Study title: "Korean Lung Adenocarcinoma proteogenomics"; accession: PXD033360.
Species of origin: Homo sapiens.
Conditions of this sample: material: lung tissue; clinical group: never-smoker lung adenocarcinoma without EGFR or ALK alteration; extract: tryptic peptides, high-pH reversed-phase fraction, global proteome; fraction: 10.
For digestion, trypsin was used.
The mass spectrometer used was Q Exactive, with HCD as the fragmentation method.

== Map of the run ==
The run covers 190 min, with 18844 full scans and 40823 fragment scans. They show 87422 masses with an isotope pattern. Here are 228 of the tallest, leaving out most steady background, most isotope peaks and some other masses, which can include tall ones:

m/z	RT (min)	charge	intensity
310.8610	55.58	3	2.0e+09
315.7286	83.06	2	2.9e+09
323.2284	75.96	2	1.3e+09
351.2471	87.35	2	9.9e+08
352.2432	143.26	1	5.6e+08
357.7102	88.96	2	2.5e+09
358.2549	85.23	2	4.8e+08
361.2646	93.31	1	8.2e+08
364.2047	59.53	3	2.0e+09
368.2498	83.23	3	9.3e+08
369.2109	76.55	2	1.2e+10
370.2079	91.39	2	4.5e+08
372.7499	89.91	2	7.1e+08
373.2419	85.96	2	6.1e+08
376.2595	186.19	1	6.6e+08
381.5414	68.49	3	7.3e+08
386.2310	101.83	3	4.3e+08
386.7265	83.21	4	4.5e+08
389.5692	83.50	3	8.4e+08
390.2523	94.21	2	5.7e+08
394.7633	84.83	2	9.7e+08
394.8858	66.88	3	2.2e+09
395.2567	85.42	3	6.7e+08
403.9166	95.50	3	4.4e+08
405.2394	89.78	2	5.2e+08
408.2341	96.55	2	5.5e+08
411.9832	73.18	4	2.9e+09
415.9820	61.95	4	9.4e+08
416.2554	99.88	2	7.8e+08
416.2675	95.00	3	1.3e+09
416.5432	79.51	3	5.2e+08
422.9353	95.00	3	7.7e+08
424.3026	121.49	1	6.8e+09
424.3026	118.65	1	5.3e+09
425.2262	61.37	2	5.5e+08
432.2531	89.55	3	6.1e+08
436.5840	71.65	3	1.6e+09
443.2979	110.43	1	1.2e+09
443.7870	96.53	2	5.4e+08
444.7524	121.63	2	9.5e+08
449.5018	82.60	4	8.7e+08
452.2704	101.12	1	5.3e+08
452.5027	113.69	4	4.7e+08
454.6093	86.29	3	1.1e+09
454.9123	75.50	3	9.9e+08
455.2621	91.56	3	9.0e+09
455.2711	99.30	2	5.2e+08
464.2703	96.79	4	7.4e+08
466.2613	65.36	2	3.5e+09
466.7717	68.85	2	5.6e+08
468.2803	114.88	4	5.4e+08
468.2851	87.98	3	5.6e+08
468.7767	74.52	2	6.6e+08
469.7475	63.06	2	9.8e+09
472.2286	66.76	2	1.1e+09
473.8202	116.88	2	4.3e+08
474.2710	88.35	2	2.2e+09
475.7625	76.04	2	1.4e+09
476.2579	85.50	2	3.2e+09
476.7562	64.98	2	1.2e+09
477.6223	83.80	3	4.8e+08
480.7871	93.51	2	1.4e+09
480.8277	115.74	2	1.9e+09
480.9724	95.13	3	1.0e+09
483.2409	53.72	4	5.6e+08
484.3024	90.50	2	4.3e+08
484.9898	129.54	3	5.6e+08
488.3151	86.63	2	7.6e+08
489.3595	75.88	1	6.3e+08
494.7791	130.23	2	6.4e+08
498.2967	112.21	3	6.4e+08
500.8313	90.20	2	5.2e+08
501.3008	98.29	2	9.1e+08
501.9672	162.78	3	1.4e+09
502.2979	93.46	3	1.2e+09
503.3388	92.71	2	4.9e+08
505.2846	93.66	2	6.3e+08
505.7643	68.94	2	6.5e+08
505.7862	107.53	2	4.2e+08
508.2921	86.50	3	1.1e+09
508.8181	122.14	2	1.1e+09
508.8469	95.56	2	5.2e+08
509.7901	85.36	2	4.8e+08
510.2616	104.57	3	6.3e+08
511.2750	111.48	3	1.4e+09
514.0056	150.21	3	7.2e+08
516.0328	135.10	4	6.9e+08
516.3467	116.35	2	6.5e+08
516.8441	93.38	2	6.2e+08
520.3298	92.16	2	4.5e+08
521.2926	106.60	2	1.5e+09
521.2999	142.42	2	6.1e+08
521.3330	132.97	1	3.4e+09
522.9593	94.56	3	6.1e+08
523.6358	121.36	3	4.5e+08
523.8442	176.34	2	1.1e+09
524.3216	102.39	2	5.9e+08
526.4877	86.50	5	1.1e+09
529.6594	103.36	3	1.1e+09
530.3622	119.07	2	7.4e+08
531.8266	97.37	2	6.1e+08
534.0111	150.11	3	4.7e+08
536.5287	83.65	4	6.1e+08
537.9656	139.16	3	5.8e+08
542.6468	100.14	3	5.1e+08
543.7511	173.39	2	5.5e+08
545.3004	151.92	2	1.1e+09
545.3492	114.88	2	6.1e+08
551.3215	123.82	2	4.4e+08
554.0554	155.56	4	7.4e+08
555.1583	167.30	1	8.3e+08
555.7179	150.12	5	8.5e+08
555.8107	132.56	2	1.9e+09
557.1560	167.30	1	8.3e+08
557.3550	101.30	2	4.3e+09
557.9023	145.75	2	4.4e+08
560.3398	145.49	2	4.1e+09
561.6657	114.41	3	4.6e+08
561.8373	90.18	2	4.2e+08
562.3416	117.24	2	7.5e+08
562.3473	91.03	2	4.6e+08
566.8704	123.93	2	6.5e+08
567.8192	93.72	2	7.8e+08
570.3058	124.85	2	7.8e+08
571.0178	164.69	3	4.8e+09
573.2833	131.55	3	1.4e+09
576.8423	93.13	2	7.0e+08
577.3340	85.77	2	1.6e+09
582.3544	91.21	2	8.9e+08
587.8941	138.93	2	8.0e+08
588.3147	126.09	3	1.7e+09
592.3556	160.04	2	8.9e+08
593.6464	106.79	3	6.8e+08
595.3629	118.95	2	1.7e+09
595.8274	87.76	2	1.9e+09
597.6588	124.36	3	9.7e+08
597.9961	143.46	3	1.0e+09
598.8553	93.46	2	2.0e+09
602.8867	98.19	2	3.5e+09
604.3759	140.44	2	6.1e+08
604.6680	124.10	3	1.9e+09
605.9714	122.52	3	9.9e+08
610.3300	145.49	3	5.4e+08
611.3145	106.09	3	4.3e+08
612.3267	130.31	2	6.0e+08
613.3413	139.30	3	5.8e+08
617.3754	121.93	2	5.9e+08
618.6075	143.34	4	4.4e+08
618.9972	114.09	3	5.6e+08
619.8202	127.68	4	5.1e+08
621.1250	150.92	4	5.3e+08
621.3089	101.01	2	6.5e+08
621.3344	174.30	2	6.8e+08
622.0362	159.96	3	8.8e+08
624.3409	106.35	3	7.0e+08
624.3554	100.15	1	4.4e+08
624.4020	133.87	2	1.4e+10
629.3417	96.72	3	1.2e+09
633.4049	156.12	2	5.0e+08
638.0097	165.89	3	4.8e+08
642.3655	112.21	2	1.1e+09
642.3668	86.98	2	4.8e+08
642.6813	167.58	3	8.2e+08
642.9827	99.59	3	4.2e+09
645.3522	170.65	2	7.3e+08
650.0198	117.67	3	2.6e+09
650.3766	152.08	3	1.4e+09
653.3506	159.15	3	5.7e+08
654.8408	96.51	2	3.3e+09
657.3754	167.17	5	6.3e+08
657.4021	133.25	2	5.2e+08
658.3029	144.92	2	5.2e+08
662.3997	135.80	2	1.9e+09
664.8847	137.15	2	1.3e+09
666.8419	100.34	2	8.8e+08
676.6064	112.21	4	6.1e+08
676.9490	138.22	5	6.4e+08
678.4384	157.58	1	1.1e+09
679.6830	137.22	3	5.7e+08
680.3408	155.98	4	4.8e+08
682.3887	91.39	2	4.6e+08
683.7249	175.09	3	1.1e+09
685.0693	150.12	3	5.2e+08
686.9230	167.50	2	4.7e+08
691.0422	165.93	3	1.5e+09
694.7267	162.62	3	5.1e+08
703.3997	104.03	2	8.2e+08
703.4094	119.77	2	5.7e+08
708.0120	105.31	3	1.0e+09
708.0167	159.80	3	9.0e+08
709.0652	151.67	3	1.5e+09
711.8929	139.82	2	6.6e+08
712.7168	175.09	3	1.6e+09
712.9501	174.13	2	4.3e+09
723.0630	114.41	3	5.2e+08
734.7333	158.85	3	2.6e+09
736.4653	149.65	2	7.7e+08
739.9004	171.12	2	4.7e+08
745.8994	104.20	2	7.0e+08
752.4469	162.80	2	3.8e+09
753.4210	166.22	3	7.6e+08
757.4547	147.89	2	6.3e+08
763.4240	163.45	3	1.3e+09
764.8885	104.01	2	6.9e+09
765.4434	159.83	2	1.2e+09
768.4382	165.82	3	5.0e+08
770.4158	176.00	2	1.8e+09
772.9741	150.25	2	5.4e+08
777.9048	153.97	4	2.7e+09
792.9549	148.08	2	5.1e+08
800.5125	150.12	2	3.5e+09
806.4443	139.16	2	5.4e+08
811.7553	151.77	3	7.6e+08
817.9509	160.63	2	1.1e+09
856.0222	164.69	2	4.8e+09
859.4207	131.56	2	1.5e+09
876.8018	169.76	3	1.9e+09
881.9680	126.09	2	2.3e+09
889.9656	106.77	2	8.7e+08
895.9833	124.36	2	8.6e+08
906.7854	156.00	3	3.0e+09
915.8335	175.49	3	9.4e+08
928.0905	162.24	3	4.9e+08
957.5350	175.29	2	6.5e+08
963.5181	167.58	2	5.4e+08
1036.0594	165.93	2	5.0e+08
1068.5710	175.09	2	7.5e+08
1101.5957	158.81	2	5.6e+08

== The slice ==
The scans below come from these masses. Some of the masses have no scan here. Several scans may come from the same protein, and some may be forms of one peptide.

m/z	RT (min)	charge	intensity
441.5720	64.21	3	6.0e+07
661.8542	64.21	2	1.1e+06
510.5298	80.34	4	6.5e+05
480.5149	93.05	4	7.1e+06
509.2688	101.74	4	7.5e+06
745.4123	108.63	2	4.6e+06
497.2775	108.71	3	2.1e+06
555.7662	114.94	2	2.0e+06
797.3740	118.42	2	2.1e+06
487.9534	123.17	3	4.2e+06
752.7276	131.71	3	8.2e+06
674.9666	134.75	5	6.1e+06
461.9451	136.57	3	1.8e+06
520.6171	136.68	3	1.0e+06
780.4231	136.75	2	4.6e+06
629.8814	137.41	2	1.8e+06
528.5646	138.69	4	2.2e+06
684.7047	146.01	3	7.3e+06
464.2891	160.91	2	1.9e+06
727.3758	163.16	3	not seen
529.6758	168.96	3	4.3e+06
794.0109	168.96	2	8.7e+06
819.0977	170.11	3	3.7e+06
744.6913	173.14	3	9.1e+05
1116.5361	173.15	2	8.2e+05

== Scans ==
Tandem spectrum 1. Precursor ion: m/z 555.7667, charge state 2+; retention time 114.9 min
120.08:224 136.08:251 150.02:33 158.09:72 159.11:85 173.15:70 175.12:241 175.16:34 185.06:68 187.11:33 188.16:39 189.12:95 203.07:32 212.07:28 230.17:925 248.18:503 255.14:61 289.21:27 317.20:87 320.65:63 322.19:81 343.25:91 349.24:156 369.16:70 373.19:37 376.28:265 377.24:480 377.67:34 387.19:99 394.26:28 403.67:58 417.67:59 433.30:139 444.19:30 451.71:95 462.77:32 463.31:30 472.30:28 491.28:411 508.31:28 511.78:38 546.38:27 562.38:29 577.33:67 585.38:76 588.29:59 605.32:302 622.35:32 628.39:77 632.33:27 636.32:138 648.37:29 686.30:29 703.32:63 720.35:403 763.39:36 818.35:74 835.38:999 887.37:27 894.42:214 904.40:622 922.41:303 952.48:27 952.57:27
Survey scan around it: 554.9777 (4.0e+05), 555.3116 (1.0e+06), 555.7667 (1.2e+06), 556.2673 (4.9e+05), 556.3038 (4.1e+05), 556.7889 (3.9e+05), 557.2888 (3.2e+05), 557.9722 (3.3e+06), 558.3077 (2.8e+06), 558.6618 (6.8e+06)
Annotation: 189.12 [y2 +VA], 377.24 [b1 +[TMT6plex]-F], 491.28 [b2 +N], 605.32 [b3 +N], 720.35 [b4 +D], 835.38 [b5 +D], 922.41 [b6 +S], 588.29 [b3-NH3], 703.32 [b4-NH3], 818.35 [b5-NH3], 904.40 [b6-H2O], 349.24 [a1], 577.33 [a3], 894.42 [a6], 159.11 [SV-CO internal], 185.06 [DS-H2O internal], 187.11 [SV internal], 203.07 [DS internal], 120.08 [F immonium], 230.17 [cleaved tag]
Candidates, best first: {"[TMT6plex]-FNNDDSVA": "70%"}

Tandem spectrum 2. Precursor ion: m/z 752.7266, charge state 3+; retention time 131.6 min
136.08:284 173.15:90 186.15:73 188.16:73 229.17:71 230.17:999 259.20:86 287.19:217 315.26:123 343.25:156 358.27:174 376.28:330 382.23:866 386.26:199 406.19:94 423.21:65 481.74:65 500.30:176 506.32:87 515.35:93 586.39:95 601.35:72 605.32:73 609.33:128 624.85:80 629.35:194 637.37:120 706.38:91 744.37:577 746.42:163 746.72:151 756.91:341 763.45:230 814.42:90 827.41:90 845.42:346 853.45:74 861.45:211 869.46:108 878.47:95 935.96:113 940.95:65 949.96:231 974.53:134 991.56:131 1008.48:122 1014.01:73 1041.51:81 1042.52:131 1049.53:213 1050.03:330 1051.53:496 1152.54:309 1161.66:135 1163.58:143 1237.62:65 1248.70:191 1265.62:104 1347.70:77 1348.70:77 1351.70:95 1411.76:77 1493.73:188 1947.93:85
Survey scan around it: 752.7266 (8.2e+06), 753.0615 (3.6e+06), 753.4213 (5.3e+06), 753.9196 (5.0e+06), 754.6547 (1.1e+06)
Annotation: 376.28 [y1 +K[TMT6plex]], 763.45 [y4 +C[Carbamidomethyl]AR], 382.23 [y4 2+], 878.47 [y5 +D], 991.56 [y6 +L], 1161.66 [y8 +GI], 1248.70 [y9 +S], 624.85 [y9 2+], 1411.76 [y10 +Y], 706.38 [y10 2+], 756.91 [y11 2+ +T], 814.42 [y12 2+ +D], 935.96 [y14 2+ +NE], 287.19 [b1 +[TMT6plex]-G], 386.26 [b2 +V], 500.30 [b3 +N], 629.35 [b4 +E], 744.37 [b5 +D], 845.42 [b6 +T], 1008.48 [b7 +Y], 1152.54 [b9 +SG], 1265.62 [b10 +I], 1493.73 [b12 +LD], 940.95 [b15 2+ +C[Carbamidomethyl]AR], 515.35 [y2-NH3], 586.39 [y3-NH3], 746.42 [y4-NH3], 861.45 [y5-NH3], 974.53 [y6-NH3], 827.41 [b6-H2O], 259.20 [a1], 358.27 [a2], 601.35 [a4], 746.72 [prec-H2O 3+], 136.08 [Y immonium], 230.17 [cleaved tag]
Candidates, best first: {"[TMT6plex]-GVNEDTYSGILDC[Carbamidomethyl]ARK[TMT6plex]": "99%"}
Likely also present: [TMT6plex]-IYFTDSSSK[TMT6plex] (2+), giving 506.32 [b2], 637.37 [y4], 853.45 [y6], 869.46 [b5], 1163.58 [y8]

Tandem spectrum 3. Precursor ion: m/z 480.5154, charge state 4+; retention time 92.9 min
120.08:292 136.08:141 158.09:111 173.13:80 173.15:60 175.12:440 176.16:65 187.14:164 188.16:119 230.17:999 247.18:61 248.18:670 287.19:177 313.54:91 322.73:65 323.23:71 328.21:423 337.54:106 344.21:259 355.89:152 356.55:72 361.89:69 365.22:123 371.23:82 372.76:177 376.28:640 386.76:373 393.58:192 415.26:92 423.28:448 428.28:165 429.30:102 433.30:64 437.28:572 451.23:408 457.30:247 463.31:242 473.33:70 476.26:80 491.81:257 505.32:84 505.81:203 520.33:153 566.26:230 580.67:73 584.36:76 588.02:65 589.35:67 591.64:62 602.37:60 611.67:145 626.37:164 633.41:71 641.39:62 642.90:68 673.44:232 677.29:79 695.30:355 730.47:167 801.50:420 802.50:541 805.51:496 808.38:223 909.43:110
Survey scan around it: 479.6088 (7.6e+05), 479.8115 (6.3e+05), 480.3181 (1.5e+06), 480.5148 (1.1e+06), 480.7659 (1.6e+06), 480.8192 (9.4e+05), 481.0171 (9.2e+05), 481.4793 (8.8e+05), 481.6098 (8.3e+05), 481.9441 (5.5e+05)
Annotation: 175.12 [y1 +R], 451.23 [y3 +FQ[Deamidated]], 566.26 [y4 +D], 695.30 [y5 +E], 808.38 [y6 +L], 909.43 [y7 +T], 322.73 [b2 2+ +[TMT6plex]-K[TMT6plex]G], 386.76 [b3 2+ +Q], 437.28 [b4 2+ +T], 505.81 [b5 2+ +H], 337.54 [b5 3+], 371.23 [b6 3+ +T], 158.09 [y1-NH3], 677.29 [y5-H2O], 428.28 [b4-H2O 2+], 120.08 [F immonium], 230.17 [cleaved tag]
Candidates, best first: {"[TMT6plex]-K[TMT6plex]GQTHTLEDFQ[Deamidated]R": "98%"}

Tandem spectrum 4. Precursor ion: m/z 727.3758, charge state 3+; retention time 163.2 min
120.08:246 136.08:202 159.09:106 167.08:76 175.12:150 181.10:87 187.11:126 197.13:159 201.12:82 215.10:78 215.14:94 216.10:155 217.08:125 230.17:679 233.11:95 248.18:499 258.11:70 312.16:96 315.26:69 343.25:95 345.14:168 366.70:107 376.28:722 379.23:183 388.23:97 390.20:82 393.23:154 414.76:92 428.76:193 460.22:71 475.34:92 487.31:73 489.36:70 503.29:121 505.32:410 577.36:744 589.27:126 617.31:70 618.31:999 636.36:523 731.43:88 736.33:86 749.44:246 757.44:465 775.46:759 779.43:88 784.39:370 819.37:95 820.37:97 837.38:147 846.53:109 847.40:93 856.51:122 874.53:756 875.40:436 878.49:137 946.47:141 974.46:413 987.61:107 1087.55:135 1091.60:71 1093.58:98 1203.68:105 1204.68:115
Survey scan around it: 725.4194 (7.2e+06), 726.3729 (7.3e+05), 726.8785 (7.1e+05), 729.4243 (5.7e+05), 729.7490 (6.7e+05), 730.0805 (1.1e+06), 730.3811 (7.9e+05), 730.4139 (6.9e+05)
Annotation: 376.28 [y1 +K[TMT6plex]], 505.32 [y2 +E], 636.36 [y3 +M], 749.44 [y4 +I], 878.49 [y5 +E], 1093.58 [y7 +SQ], 390.20 [b1 +[TMT6plex]-C[Carbamidomethyl]], 503.29 [b2 +L], 618.31 [b3 +D], 875.40 [b5 +PC[Carbamidomethyl]], 974.46 [b6 +V], 1087.55 [b7 +I], 487.31 [y2-H2O], 731.43 [y4-H2O], 847.40 [a5], 946.47 [a6], 345.14 [SQE internal], 460.22 [C[Carbamidomethyl]VIS internal], 230.17 [cleaved tag]
Candidates, best first: {"[TMT6plex]-C[Carbamidomethyl]LDPC[Carbamidomethyl]VISQEIMEK[TMT6plex]": "99%"}

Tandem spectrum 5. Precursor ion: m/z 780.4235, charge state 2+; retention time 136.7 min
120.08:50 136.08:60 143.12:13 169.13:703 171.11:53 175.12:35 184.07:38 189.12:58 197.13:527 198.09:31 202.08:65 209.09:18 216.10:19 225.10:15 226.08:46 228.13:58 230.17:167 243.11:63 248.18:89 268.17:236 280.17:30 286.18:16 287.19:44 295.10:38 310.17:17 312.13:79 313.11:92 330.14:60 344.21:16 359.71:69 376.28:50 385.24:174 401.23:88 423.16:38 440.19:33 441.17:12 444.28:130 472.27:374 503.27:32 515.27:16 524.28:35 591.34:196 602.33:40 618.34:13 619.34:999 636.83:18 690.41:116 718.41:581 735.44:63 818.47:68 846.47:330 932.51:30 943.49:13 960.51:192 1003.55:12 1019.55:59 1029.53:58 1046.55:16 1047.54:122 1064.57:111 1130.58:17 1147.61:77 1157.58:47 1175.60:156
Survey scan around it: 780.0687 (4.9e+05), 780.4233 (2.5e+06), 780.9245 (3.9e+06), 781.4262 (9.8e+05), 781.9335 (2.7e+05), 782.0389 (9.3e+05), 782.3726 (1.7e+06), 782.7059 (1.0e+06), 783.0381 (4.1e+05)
Annotation: 189.12 [y2 +AV], 385.24 [y4 +PV], 287.19 [b1 +[TMT6plex]-G], 344.21 [b2 +G], 401.23 [b3 +G], 472.27 [b4 +A], 619.34 [b5 +F], 718.41 [b6 +V], 846.47 [b7 +Q], 960.51 [b8 +N], 1047.54 [b9 +S], 1175.60 [b10 +Q], 171.11 [y2-H2O], 943.49 [b8-NH3], 1029.53 [b9-H2O], 1157.58 [b10-H2O], 444.28 [a4], 591.34 [a5], 690.41 [a6], 818.47 [a7], 932.51 [a8], 1019.55 [a9], 1147.61 [a10], 169.13 [PV-CO internal], 184.07 [NS-H2O internal], 197.13 [PV internal], 198.09 [SQ-H2O internal], 202.08 [NS internal], 216.10 [SQ internal], 228.13 [VQ internal], 243.11 [QN internal], 268.17 [PVA internal], 312.13 [QNS-H2O internal], 330.14 [QNS internal], 120.08 [F immonium], 230.17 [cleaved tag]
Candidates, best first: {"[TMT6plex]-GGGAFVQNSQPVAV": "99%"}

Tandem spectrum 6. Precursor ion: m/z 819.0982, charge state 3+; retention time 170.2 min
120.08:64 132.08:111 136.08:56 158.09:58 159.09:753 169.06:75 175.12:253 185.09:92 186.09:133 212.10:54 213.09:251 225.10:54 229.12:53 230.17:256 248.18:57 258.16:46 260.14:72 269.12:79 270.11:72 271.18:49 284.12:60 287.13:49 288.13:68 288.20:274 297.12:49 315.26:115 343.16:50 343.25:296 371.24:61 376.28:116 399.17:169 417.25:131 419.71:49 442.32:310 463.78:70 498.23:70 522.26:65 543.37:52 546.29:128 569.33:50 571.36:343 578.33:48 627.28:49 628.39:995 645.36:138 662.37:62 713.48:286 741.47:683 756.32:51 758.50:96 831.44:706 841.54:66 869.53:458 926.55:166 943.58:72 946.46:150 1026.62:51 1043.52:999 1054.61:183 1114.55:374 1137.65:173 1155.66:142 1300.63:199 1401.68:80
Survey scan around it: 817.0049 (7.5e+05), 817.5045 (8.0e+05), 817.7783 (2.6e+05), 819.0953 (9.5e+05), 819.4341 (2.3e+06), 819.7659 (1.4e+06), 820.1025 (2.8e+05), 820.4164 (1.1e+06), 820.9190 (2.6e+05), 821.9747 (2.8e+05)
Annotation: 175.12 [y1 +R], 288.20 [y2 +L], 417.25 [y3 +E], 546.29 [y4 +E], 645.36 [y5 +V], 831.44 [y6 +W], 946.46 [y7 +D], 1043.52 [y8 +P], 522.26 [y8 2+], 1114.55 [y9 +A], 1300.63 [y10 +W], 1401.68 [y11 +T], 343.25 [b1 +[TMT6plex]-L], 442.32 [b2 +V], 571.36 [b3 +E], 628.39 [b4 +G], 741.47 [b5 +L], 869.53 [b6 +Q], 926.55 [b7 +G], 1054.61 [b8 +Q], 1155.66 [b9 +T], 158.09 [y1-NH3], 271.18 [y2-NH3], 1137.65 [b9-H2O], 315.26 [a1], 543.37 [a3], 713.48 [a5], 841.54 [a6], 1026.62 [a8], 185.09 [PD-CO internal], 186.09 [QG internal], 213.09 [PD internal], 229.12 [VE internal], 260.14 [TW-CO internal], 269.12 [GQT-H2O internal], 284.12 [APD internal], 287.13 [GQT internal], 288.13 [TW internal], 399.17 [PDW internal], 498.23 [PDWV internal], 627.28 [PDWVE internal], 756.32 [PDWVEE internal], 159.09 [W immonium], 230.17 [cleaved tag]
Candidates, best first: {"[TMT6plex]-LVEGLQGQTWAPDWVEELR": "99%"}

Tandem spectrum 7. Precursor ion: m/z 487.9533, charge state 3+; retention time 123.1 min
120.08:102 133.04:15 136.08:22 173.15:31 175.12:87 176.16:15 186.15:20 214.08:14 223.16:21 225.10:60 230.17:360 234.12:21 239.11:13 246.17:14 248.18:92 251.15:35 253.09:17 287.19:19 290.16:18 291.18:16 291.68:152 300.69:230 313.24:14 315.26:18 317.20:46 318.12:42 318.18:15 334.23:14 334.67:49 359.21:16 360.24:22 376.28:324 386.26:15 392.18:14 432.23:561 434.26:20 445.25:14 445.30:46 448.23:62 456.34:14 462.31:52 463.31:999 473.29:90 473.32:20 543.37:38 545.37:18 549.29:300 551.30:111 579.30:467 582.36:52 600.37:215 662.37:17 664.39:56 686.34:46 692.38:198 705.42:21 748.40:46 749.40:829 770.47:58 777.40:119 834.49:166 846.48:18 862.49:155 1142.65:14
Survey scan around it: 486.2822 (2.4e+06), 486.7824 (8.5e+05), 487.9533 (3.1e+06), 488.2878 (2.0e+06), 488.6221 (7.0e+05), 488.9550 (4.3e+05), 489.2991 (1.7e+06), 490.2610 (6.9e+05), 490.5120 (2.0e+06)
Annotation: 376.28 [y1 +K[TMT6plex]], 463.31 [y2 +S], 600.37 [y3 +H], 300.69 [y3 2+], 770.47 [y5 +GL], 317.20 [b1 +[TMT6plex]-S], 432.23 [b2 +D], 579.30 [b3 +F], 692.38 [b4 +L], 749.40 [b5 +G], 862.49 [b6 +L], 445.30 [y2-H2O], 223.16 [y2-H2O 2+], 582.36 [y3-H2O], 291.68 [y3-H2O 2+], 551.30 [a3], 664.39 [a4], 834.49 [a6], 225.10 [HS internal], 251.15 [LH internal], 318.18 [FLG internal], 120.08 [F immonium], 230.17 [cleaved tag]
Candidates, best first: {"[TMT6plex]-SDFLGLHSK[TMT6plex]": "99%"}

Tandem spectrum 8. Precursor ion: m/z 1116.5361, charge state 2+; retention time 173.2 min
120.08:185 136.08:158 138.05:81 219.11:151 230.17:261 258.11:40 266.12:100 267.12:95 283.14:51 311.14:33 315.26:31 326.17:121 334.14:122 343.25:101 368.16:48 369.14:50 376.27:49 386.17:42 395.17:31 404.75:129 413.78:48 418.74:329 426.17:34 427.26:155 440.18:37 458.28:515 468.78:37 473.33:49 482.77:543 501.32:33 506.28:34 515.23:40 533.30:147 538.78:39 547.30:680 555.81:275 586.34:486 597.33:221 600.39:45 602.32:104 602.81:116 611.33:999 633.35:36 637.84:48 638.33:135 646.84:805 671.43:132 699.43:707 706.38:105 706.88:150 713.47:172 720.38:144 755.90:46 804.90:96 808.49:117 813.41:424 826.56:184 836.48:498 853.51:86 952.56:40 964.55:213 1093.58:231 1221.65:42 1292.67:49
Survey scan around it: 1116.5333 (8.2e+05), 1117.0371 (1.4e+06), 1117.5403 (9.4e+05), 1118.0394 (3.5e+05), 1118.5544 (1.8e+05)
Annotation: 343.25 [b1 +[TMT6plex]-I], 458.28 [b2 +D], 586.34 [b3 +Q], 699.43 [b4 +L], 836.48 [b5 +H], 964.55 [b6 +Q], 1093.58 [b7 +E], 1221.65 [b8 +Q], 611.33 [b8 2+], 646.84 [b9 2+ +A], 720.38 [b10 2+ +F], 755.90 [b11 2+ +A], 813.41 [b12 2+ +D], 602.32 [b8-H2O 2+], 602.81 [b8-NH3 2+], 637.84 [b9-H2O 2+], 638.33 [b9-NH3 2+], 804.90 [b12-NH3 2+], 315.26 [a1], 671.43 [a4], 808.49 [a5], 219.11 [AF internal], 258.11 [QE internal], 266.12 [HQ internal], 283.14 [FY-CO internal], 311.14 [FY internal], 334.14 [FAD internal], 368.16 [QEQ-H2O internal], 386.17 [QEQ internal], 395.17 [HQE internal], 426.17 [DFY internal], 120.08 [F immonium], 136.08 [Y immonium], 230.17 [cleaved tag]
Candidates, best first: {"[TMT6plex]-IDQLHQEQAFADFYMF": "99%"}

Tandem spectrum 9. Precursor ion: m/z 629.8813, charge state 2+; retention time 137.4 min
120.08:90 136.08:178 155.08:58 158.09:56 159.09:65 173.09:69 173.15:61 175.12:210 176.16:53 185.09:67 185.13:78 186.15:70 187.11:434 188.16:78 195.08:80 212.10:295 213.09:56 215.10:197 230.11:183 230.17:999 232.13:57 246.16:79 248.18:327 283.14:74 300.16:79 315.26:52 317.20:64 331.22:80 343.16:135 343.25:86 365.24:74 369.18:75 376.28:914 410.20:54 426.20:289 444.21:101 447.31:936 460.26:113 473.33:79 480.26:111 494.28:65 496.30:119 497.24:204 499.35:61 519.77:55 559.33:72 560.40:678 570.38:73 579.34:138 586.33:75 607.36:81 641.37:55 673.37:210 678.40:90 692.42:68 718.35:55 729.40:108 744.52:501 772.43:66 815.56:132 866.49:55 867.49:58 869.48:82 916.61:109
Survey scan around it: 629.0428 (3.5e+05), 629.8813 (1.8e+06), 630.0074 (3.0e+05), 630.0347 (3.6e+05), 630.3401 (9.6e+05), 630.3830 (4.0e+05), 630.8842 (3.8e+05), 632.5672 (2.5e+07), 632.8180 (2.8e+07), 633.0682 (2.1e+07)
Annotation: 376.28 [y1 +K[TMT6plex]], 447.31 [y2 +A], 560.40 [y3 +L], 744.52 [y5 +LA], 815.56 [y6 +A], 916.61 [y7 +T], 215.10 [b2 +DV], 343.16 [b3 +Q], 444.21 [b4 +T], 426.20 [b4-H2O], 497.24 [b5-H2O], 187.11 [a2], 155.08 [TA-H2O internal], 173.09 [TA internal], 185.13 [AL internal], 212.10 [QT-H2O internal], 230.11 [QT internal], 230.17 [cleaved tag]
Candidates, best first: {"DVQTALALAK[TMT6plex]": "99%"}

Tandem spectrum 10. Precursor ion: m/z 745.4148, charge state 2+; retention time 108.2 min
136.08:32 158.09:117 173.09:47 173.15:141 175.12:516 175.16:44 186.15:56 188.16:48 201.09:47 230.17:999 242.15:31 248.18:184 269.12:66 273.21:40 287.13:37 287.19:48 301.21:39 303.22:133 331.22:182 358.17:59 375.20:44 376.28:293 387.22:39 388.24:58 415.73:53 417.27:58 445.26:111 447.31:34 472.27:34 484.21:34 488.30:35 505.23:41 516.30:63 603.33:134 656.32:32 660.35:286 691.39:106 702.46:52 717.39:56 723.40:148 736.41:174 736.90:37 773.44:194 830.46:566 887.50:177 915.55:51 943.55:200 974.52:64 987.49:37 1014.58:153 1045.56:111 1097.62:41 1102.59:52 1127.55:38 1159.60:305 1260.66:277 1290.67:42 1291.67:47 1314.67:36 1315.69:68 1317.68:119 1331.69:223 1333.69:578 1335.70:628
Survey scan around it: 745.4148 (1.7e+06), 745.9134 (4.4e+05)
Annotation: 175.12 [y1 +R], 375.20 [y3 +AE], 717.39 [y7], 415.73 [y8 2+ +L], 887.50 [y9 +G], 974.52 [y10 +S], 1045.56 [y11 +A], 1102.59 [y12 +G], 1159.60 [y13 +G], 331.22 [b1 +[TMT6plex]-T], 388.24 [b2 +G], 445.26 [b3 +G], 516.30 [b4 +A], 603.33 [b5 +S], 660.35 [b6 +G], 773.44 [b7 +L], 830.46 [b8 +G], 943.55 [b9 +L], 1014.58 [b10 +A], 1315.69 [b13 +TAE], 158.09 [y1-NH3], 287.13 [y2-NH3], 358.17 [y3-NH3], 1097.62 [b11-H2O], 303.22 [a1], 417.27 [a3], 488.30 [a4], 915.55 [a9], 736.41 [prec-H2O 2+], 736.90 [prec-NH3 2+], 173.09 [AT internal], 201.09 [AE internal], 242.15 [GLA internal], 230.17 [cleaved tag]
Candidates, best first: {"[TMT6plex]-TGGASGLGLATAER": "99%"}

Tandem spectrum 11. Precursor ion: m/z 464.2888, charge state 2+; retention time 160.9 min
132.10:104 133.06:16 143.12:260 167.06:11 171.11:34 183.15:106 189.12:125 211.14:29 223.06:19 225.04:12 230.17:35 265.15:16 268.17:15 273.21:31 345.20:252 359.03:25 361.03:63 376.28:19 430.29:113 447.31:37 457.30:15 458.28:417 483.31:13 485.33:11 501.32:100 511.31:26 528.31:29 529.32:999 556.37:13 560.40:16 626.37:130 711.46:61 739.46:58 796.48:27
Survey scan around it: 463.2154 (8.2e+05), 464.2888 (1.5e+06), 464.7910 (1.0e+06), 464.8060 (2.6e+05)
Annotation: 132.10 [y1 +I], 189.12 [y2 +G], 345.20 [b1 +[TMT6plex]-D], 458.28 [b2 +L], 529.32 [b3 +A], 626.37 [b4 +P], 739.46 [b5 +I], 796.48 [b6 +G], 171.11 [y2-H2O], 511.31 [b3-H2O], 430.29 [a2], 501.32 [a3], 711.46 [a5], 183.15 [PI-CO internal], 211.14 [PI internal], 268.17 [PIG internal], 230.17 [cleaved tag]
Candidates, best first: {"[TMT6plex]-DLAPIGI": "50%", "[TMT6plex]-DLAPIGL": "50%"}
These differ only by I and L, which have the same mass.

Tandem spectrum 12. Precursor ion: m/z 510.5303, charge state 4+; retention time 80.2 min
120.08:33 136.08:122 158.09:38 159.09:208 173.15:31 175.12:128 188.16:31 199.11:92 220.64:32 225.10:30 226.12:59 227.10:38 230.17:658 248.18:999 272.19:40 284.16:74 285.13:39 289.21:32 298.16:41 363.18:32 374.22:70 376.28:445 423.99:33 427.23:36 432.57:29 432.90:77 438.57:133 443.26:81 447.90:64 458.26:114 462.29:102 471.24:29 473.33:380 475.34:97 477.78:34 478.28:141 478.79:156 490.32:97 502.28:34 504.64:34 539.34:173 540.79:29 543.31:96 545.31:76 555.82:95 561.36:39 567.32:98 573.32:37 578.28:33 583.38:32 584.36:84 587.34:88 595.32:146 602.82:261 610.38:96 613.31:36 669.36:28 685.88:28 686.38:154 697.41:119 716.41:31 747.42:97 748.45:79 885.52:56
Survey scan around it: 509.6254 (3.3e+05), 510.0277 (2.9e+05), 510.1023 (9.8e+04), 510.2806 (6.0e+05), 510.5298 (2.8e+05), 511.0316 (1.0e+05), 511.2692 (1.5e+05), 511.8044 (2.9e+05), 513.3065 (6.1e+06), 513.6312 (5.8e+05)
Annotation: 376.28 [y1 +K[TMT6plex]], 473.33 [y2 +P], 748.45 [y4 +FQ], 885.52 [y5 +H], 443.26 [y5 2+], 555.82 [y7 2+ +PQ], 502.28 [b4], 573.32 [b5 +A], 583.38 [y3-H2O], 584.36 [y3-NH3], 120.08 [F immonium], 230.17 [cleaved tag]
Candidates, best first: {"[TMT6plex]-GAGSAQPEPQHFQPK[TMT6plex] via the M+2 peak": "99%"}

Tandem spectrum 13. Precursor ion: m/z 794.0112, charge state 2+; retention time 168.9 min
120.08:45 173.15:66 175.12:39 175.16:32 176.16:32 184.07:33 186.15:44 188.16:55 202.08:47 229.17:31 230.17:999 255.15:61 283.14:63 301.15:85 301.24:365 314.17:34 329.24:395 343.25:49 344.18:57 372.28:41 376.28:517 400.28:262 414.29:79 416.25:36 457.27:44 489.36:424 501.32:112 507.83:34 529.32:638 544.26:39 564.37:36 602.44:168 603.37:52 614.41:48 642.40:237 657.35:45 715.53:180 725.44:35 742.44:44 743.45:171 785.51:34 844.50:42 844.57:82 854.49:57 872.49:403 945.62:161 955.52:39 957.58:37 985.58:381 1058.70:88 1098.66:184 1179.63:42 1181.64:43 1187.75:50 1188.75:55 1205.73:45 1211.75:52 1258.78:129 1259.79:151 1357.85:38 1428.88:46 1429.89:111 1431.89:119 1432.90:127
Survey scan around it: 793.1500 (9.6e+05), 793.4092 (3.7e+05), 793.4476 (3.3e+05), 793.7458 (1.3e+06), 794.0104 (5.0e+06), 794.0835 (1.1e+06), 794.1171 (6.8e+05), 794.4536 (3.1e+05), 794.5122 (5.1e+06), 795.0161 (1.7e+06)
Annotation: 376.28 [y1 +K[TMT6plex]], 489.36 [y2 +L], 602.44 [y3 +I], 715.53 [y4 +L], 844.57 [y5 +E], 945.62 [y6 +T], 1058.70 [y7 +I], 1187.75 [y8 +E], 1258.78 [y9 +A], 329.24 [b1 +[TMT6plex]-V], 400.28 [b2 +A], 529.32 [b3 +E], 642.40 [b4 +I], 743.45 [b5 +T], 872.49 [b6 +E], 985.58 [b7 +L], 1098.66 [b8 +I], 1211.75 [b9 +L], 725.44 [b5-H2O], 854.49 [b6-H2O], 301.24 [a1], 372.28 [a2], 501.32 [a3], 614.41 [a4], 844.50 [a6], 957.58 [a7], 314.17 [AEI internal], 344.18 [EIT internal], 457.27 [ITEL internal], 230.17 [cleaved tag], 1188.75 [y8 M+1], 1259.79 [y9 M+1]
Candidates, best first: {"[TMT6plex]-VAEITELILK[TMT6plex]": "99%"}

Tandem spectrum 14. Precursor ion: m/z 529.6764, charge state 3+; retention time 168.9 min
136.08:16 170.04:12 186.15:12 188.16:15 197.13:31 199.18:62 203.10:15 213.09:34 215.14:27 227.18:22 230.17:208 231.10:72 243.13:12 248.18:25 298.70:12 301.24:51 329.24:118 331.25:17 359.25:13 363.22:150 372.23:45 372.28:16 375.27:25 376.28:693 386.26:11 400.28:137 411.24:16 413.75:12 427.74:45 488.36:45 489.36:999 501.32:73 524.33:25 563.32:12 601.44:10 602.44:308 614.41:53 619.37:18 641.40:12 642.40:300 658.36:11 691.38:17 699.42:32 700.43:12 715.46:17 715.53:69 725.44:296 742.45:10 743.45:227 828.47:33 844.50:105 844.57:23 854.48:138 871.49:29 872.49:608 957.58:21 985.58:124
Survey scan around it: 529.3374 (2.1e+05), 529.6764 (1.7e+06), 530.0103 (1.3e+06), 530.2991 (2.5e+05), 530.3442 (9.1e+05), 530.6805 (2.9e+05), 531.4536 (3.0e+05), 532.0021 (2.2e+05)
The same neutral mass as scan 13, at another charge and at about the same time. The peaks in common include scan 13's b5, b6, b7, y1, y2, y3, y4 and y5.
Annotation: 376.28 [y1 +K[TMT6plex]], 489.36 [y2 +L], 602.44 [y3 +I], 715.53 [y4 +L], 844.57 [y5 +E], 329.24 [b1 +[TMT6plex]-V], 400.28 [b2 +A], 642.40 [b4 +EI], 743.45 [b5 +T], 872.49 [b6 +E], 985.58 [b7 +L], 359.25 [y1-NH3], 725.44 [b5-H2O], 854.48 [b6-H2O], 301.24 [a1], 372.28 [a2], 501.32 [a3], 614.41 [a4], 715.46 [a5], 844.50 [a6], 957.58 [a7], 197.13 [IT-H2O internal], 199.18 [LI-CO internal], 203.10 [TE-CO internal], 213.09 [TE-H2O internal], 215.14 [IT internal], 227.18 [LI internal], 231.10 [TE internal], 243.13 [EI internal], 230.17 [cleaved tag]
Candidates, best first: {"[TMT6plex]-VAEITELILK[TMT6plex]": "99%"}

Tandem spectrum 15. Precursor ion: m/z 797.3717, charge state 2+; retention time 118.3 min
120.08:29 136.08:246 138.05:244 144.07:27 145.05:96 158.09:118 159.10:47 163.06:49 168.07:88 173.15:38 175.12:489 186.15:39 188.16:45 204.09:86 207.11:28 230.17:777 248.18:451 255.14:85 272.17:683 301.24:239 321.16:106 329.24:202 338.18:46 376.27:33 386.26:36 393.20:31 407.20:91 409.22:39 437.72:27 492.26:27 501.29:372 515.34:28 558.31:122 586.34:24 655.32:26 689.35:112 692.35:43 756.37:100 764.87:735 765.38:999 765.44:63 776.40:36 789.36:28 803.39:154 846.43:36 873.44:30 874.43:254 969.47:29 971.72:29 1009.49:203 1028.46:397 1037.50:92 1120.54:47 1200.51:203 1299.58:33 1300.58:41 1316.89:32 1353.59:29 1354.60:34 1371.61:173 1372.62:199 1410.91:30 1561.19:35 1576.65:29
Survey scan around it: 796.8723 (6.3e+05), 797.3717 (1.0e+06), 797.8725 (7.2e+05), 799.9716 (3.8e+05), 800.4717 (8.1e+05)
Annotation: 175.12 [y1 +R], 338.18 [y2 +Y], 409.22 [y3 +A], 329.24 [b1 +[TMT6plex]-V], 386.26 [b2 +G], 501.29 [b3 +D], 558.31 [b4 +G], 689.35 [b5 +M], 803.39 [b6 +N], 874.43 [b7 +A], 1037.50 [b8 +Y], 158.09 [y1-NH3], 321.16 [y2-NH3], 492.26 [y4-CH4SO], 655.32 [y5-CH4SO], 1028.46 [y9-CH4SO], 1200.51 [y11-CH4SO], 301.24 [a1], 846.43 [a7], 1009.49 [a8], 764.87 [prec-CH4SO 2+], 136.08 [Y immonium], 230.17 [cleaved tag], 765.38 [prec-CH4SO 2+ M+1]
Candidates, best first: {"[TMT6plex]-VGDGMNAYM[Oxidation]AYR via the M+1 peak": "99%"}

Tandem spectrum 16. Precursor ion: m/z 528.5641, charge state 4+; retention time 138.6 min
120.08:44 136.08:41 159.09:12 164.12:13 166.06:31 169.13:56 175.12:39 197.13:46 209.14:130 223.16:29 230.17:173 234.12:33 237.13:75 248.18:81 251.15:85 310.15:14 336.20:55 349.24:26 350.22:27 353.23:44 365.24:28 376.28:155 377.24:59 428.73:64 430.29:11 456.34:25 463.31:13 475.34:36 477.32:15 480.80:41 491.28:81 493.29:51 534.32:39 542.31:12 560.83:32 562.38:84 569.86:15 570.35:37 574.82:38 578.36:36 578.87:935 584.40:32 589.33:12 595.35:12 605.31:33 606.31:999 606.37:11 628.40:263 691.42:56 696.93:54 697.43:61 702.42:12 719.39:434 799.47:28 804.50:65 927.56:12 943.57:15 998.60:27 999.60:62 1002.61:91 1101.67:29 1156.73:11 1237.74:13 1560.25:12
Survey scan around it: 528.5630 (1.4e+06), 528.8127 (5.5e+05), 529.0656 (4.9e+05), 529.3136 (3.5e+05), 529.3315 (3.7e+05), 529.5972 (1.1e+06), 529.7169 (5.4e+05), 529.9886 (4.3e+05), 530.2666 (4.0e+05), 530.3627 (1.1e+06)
Annotation: 376.28 [y1 +K[TMT6plex]], 475.34 [y2 +V], 562.38 [y3 +S], 691.42 [y4 +E], 804.50 [y5 +L], 480.80 [y6 2+ +R], 1156.73 [y8 +PV], 578.87 [y8 2+], 628.40 [y9 2+ +V], 696.93 [y10 2+ +H], 377.24 [b1 +[TMT6plex]-F], 491.28 [b2 +N], 606.31 [b3 +D], 719.39 [b4 +I], 428.73 [b5 2+ +H], 943.57 [y6-NH3], 569.86 [y8-H2O 2+], 570.35 [y8-NH3 2+], 349.24 [a1], 169.13 [VP-CO internal], 197.13 [VP internal], 209.14 [HV-CO internal], 223.16 [IH-CO internal], 237.13 [HV internal], 251.15 [IH internal], 350.22 [IHV internal], 353.23 [PVR internal], 595.35 [PVRLE internal], 120.08 [F immonium], 230.17 [cleaved tag], 697.43 [y10 2+ M+1]
Candidates, best first: {"[TMT6plex]-FNDIHVPVRLESVK[TMT6plex]": "99%"}

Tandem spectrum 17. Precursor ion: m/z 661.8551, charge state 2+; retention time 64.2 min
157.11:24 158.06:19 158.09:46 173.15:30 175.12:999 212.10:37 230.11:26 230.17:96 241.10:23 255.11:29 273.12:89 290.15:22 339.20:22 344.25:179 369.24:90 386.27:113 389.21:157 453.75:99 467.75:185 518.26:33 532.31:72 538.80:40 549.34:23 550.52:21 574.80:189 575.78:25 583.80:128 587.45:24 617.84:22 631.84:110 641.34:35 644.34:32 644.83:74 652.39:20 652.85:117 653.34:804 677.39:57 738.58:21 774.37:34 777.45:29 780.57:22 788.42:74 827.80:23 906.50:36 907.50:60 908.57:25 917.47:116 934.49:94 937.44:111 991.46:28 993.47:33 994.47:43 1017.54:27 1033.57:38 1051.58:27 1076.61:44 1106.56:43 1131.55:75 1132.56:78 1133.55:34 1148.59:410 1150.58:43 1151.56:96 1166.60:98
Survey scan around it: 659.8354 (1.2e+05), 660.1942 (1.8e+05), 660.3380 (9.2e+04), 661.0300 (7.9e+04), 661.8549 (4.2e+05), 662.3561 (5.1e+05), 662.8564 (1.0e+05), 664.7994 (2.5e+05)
Annotation: 175.12 [y1 +R], 290.15 [y2 +D], 389.21 [y3 +V], 518.26 [y4 +E], 774.37 [y6 +QQ], 937.44 [y7 +Y], 386.27 [b1 +[TMT6plex]-R], 549.34 [b2 +Y], 677.39 [b3 +Q], 934.49 [b5 +QE], 467.75 [b5 2+], 1033.57 [b6 +V], 1148.59 [b7 +D], 574.80 [b7 2+], 157.11 [y1-H2O], 158.09 [y1-NH3], 273.12 [y2-NH3], 532.31 [b2-NH3], 788.42 [b4-NH3], 917.47 [b5-NH3], 1131.55 [b7-NH3], 906.50 [a5], 652.85 [prec-H2O 2+], 653.34 [prec-NH3 2+], 230.17 [cleaved tag], 1132.56 [b7-NH3 M+1]
Candidates, best first: {"[TMT6plex]-RYQQEVDR": "99%"}

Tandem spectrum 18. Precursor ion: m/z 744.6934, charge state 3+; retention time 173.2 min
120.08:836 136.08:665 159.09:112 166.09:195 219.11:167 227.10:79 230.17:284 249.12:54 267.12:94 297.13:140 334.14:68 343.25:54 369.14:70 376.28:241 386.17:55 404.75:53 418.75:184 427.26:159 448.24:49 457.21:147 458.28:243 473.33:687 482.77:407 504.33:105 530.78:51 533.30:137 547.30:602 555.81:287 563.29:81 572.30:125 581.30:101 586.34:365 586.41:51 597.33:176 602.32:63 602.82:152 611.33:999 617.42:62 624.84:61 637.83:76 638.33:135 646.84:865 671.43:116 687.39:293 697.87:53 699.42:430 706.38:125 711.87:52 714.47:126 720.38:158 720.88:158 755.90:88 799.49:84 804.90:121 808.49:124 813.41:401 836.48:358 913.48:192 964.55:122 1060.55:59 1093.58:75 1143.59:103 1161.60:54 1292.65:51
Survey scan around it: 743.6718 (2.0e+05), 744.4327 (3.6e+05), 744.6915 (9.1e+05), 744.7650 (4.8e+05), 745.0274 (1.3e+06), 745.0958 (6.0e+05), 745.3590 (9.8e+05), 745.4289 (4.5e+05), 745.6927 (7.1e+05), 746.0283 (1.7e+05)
Same neutral mass as scan 8, in a different charge state and at about the same time. Shared peaks include scan 8's b5, b6, b7, b8 2+, b9 2+, b10 2+, b11 2+ and b12 2+.
Annotation: 166.09 [y1 +F], 297.13 [y2 +M], 343.25 [b1 +[TMT6plex]-I], 458.28 [b2 +D], 586.34 [b3 +Q], 699.42 [b4 +L], 836.48 [b5 +H], 418.75 [b5 2+], 964.55 [b6 +Q], 482.77 [b6 2+], 1093.58 [b7 +E], 547.30 [b7 2+], 611.33 [b8 2+ +Q], 646.84 [b9 2+ +A], 720.38 [b10 2+ +F], 755.90 [b11 2+ +A], 813.41 [b12 2+ +D], 602.32 [b8-H2O 2+], 602.82 [b8-NH3 2+], 637.83 [b9-H2O 2+], 638.33 [b9-NH3 2+], 711.87 [b10-NH3 2+], 804.90 [b12-NH3 2+], 671.43 [a4], 808.49 [a5], 219.11 [AF internal], 334.14 [FAD internal], 386.17 [QEQ internal], 457.21 [QEQA internal], 120.08 [F immonium], 136.08 [Y immonium], 230.17 [cleaved tag], 720.88 [b10 2+ M+1]
Candidates, best first: {"[TMT6plex]-IDQLHQEQAFADFYMF": "99%"}

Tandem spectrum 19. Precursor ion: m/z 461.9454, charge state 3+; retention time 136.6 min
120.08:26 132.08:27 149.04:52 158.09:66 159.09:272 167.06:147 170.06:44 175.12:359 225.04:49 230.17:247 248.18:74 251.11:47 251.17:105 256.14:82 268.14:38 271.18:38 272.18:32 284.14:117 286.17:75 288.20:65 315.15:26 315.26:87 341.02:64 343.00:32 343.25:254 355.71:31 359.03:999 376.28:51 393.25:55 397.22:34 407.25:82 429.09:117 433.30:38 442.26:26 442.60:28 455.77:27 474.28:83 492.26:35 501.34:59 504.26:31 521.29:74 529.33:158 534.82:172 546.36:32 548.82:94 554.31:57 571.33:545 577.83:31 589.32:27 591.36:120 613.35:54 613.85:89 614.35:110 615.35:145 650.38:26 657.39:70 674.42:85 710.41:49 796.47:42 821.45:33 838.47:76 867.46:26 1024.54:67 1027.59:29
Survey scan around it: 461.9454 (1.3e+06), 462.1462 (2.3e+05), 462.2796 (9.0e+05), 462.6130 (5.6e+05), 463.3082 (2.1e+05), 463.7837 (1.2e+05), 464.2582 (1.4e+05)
Annotation: 175.12 [y1 +R], 288.20 [y2 +L], 474.28 [y3 +W], 571.33 [y4 +P], 286.17 [y4 2+], 521.29 [y7 2+ +WQR], 343.25 [b1 +[TMT6plex]-L], 529.33 [b2 +W], 657.39 [b3 +Q], 407.25 [b4 2+ +R], 455.77 [b5 2+ +P], 548.82 [b6 2+ +W], 158.09 [y1-NH3], 271.18 [y2-NH3], 554.31 [y4-NH3], 710.41 [y5-NH3], 355.71 [y5-NH3 2+], 838.47 [y6-NH3], 1024.54 [y7-NH3], 796.47 [b4-NH3], 315.26 [a1], 501.34 [a2], 256.14 [PW-CO internal], 284.14 [PW internal], 315.15 [WQ internal], 397.22 [PWL internal], 159.09 [W immonium], 230.17 [cleaved tag]
Candidates, best first: {"[TMT6plex]-LWQRPWLR": "99%"}

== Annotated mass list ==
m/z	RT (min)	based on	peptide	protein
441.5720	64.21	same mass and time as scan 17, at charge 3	[TMT6plex]-RYQQEVDR	KIF5B (or a close relative)
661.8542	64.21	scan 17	[TMT6plex]-RYQQEVDR	KIF5B (or a close relative)
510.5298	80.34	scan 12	[TMT6plex]-GAGSAQPEPQHFQPK[TMT6plex] via the M+2 peak	KIF1C
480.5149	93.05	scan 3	[TMT6plex]-K[TMT6plex]GQTHTLEDFQ[Deamidated]R	HSD17B10
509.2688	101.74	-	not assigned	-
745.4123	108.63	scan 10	[TMT6plex]-TGGASGLGLATAER	HSD17B10
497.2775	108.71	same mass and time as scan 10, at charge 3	[TMT6plex]-TGGASGLGLATAER	HSD17B10
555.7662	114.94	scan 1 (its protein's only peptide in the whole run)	[TMT6plex]-FNNDDSVA (uncertain)	ATP6V0A2, if the peptide is right (rests on one peptide)
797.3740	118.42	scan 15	[TMT6plex]-VGDGMNAYM[Oxidation]AYR via the M+1 peak	SNX2
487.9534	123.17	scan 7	[TMT6plex]-SDFLGLHSK[TMT6plex]	SNX2
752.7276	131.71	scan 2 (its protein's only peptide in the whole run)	[TMT6plex]-GVNEDTYSGILDC[Carbamidomethyl]ARK[TMT6plex]	SLC25A22 (rests on one peptide)
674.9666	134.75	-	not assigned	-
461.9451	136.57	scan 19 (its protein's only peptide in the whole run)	[TMT6plex]-LWQRPWLR	OGFOD3 (rests on one peptide)
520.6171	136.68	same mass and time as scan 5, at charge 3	[TMT6plex]-GGGAFVQNSQPVAV	KIF5B
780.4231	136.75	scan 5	[TMT6plex]-GGGAFVQNSQPVAV	KIF5B
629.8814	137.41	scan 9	DVQTALALAK[TMT6plex]	HSD17B10
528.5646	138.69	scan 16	[TMT6plex]-FNDIHVPVRLESVK[TMT6plex]	PDS5A
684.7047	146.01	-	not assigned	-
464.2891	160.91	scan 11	[TMT6plex]-DLAPIGI (I or L uncertain)	HSD17B10
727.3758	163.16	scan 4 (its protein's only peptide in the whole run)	[TMT6plex]-C[Carbamidomethyl]LDPC[Carbamidomethyl]VISQEIMEK[TMT6plex]	CFHR2 (rests on one peptide)
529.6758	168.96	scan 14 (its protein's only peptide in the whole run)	[TMT6plex]-VAEITELILK[TMT6plex]	EXOSC9 (rests on one peptide)
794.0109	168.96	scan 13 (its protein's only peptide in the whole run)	[TMT6plex]-VAEITELILK[TMT6plex]	EXOSC9 (rests on one peptide)
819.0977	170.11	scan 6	[TMT6plex]-LVEGLQGQTWAPDWVEELR	ILVBL
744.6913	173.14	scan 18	[TMT6plex]-IDQLHQEQAFADFYMF	SNX2
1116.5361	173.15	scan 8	[TMT6plex]-IDQLHQEQAFADFYMF	SNX2

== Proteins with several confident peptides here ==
- Scans 3, 9, 10 and 11: 4 peptides of 3-hydroxyacyl-CoA dehydrogenase type-2 (HSD17B10, Q99714). These scans cover residues 16-29, 70-79, 105-116 and 185-191 of its 261 residues.
- Scans 5 and 17: 2 peptides of Kinesin-1 heavy chain (KIF5B, P33176). These scans cover residues 894-901 and 942-955 of its 963 residues. 1 of the peptides could also come from a close relative.
- Scans 7, 8, 15 and 18: 3 peptides of Sorting nexin-2 (SNX2, O60749). These scans cover residues 152-163, 185-193 and 374-389 of its 519 residues.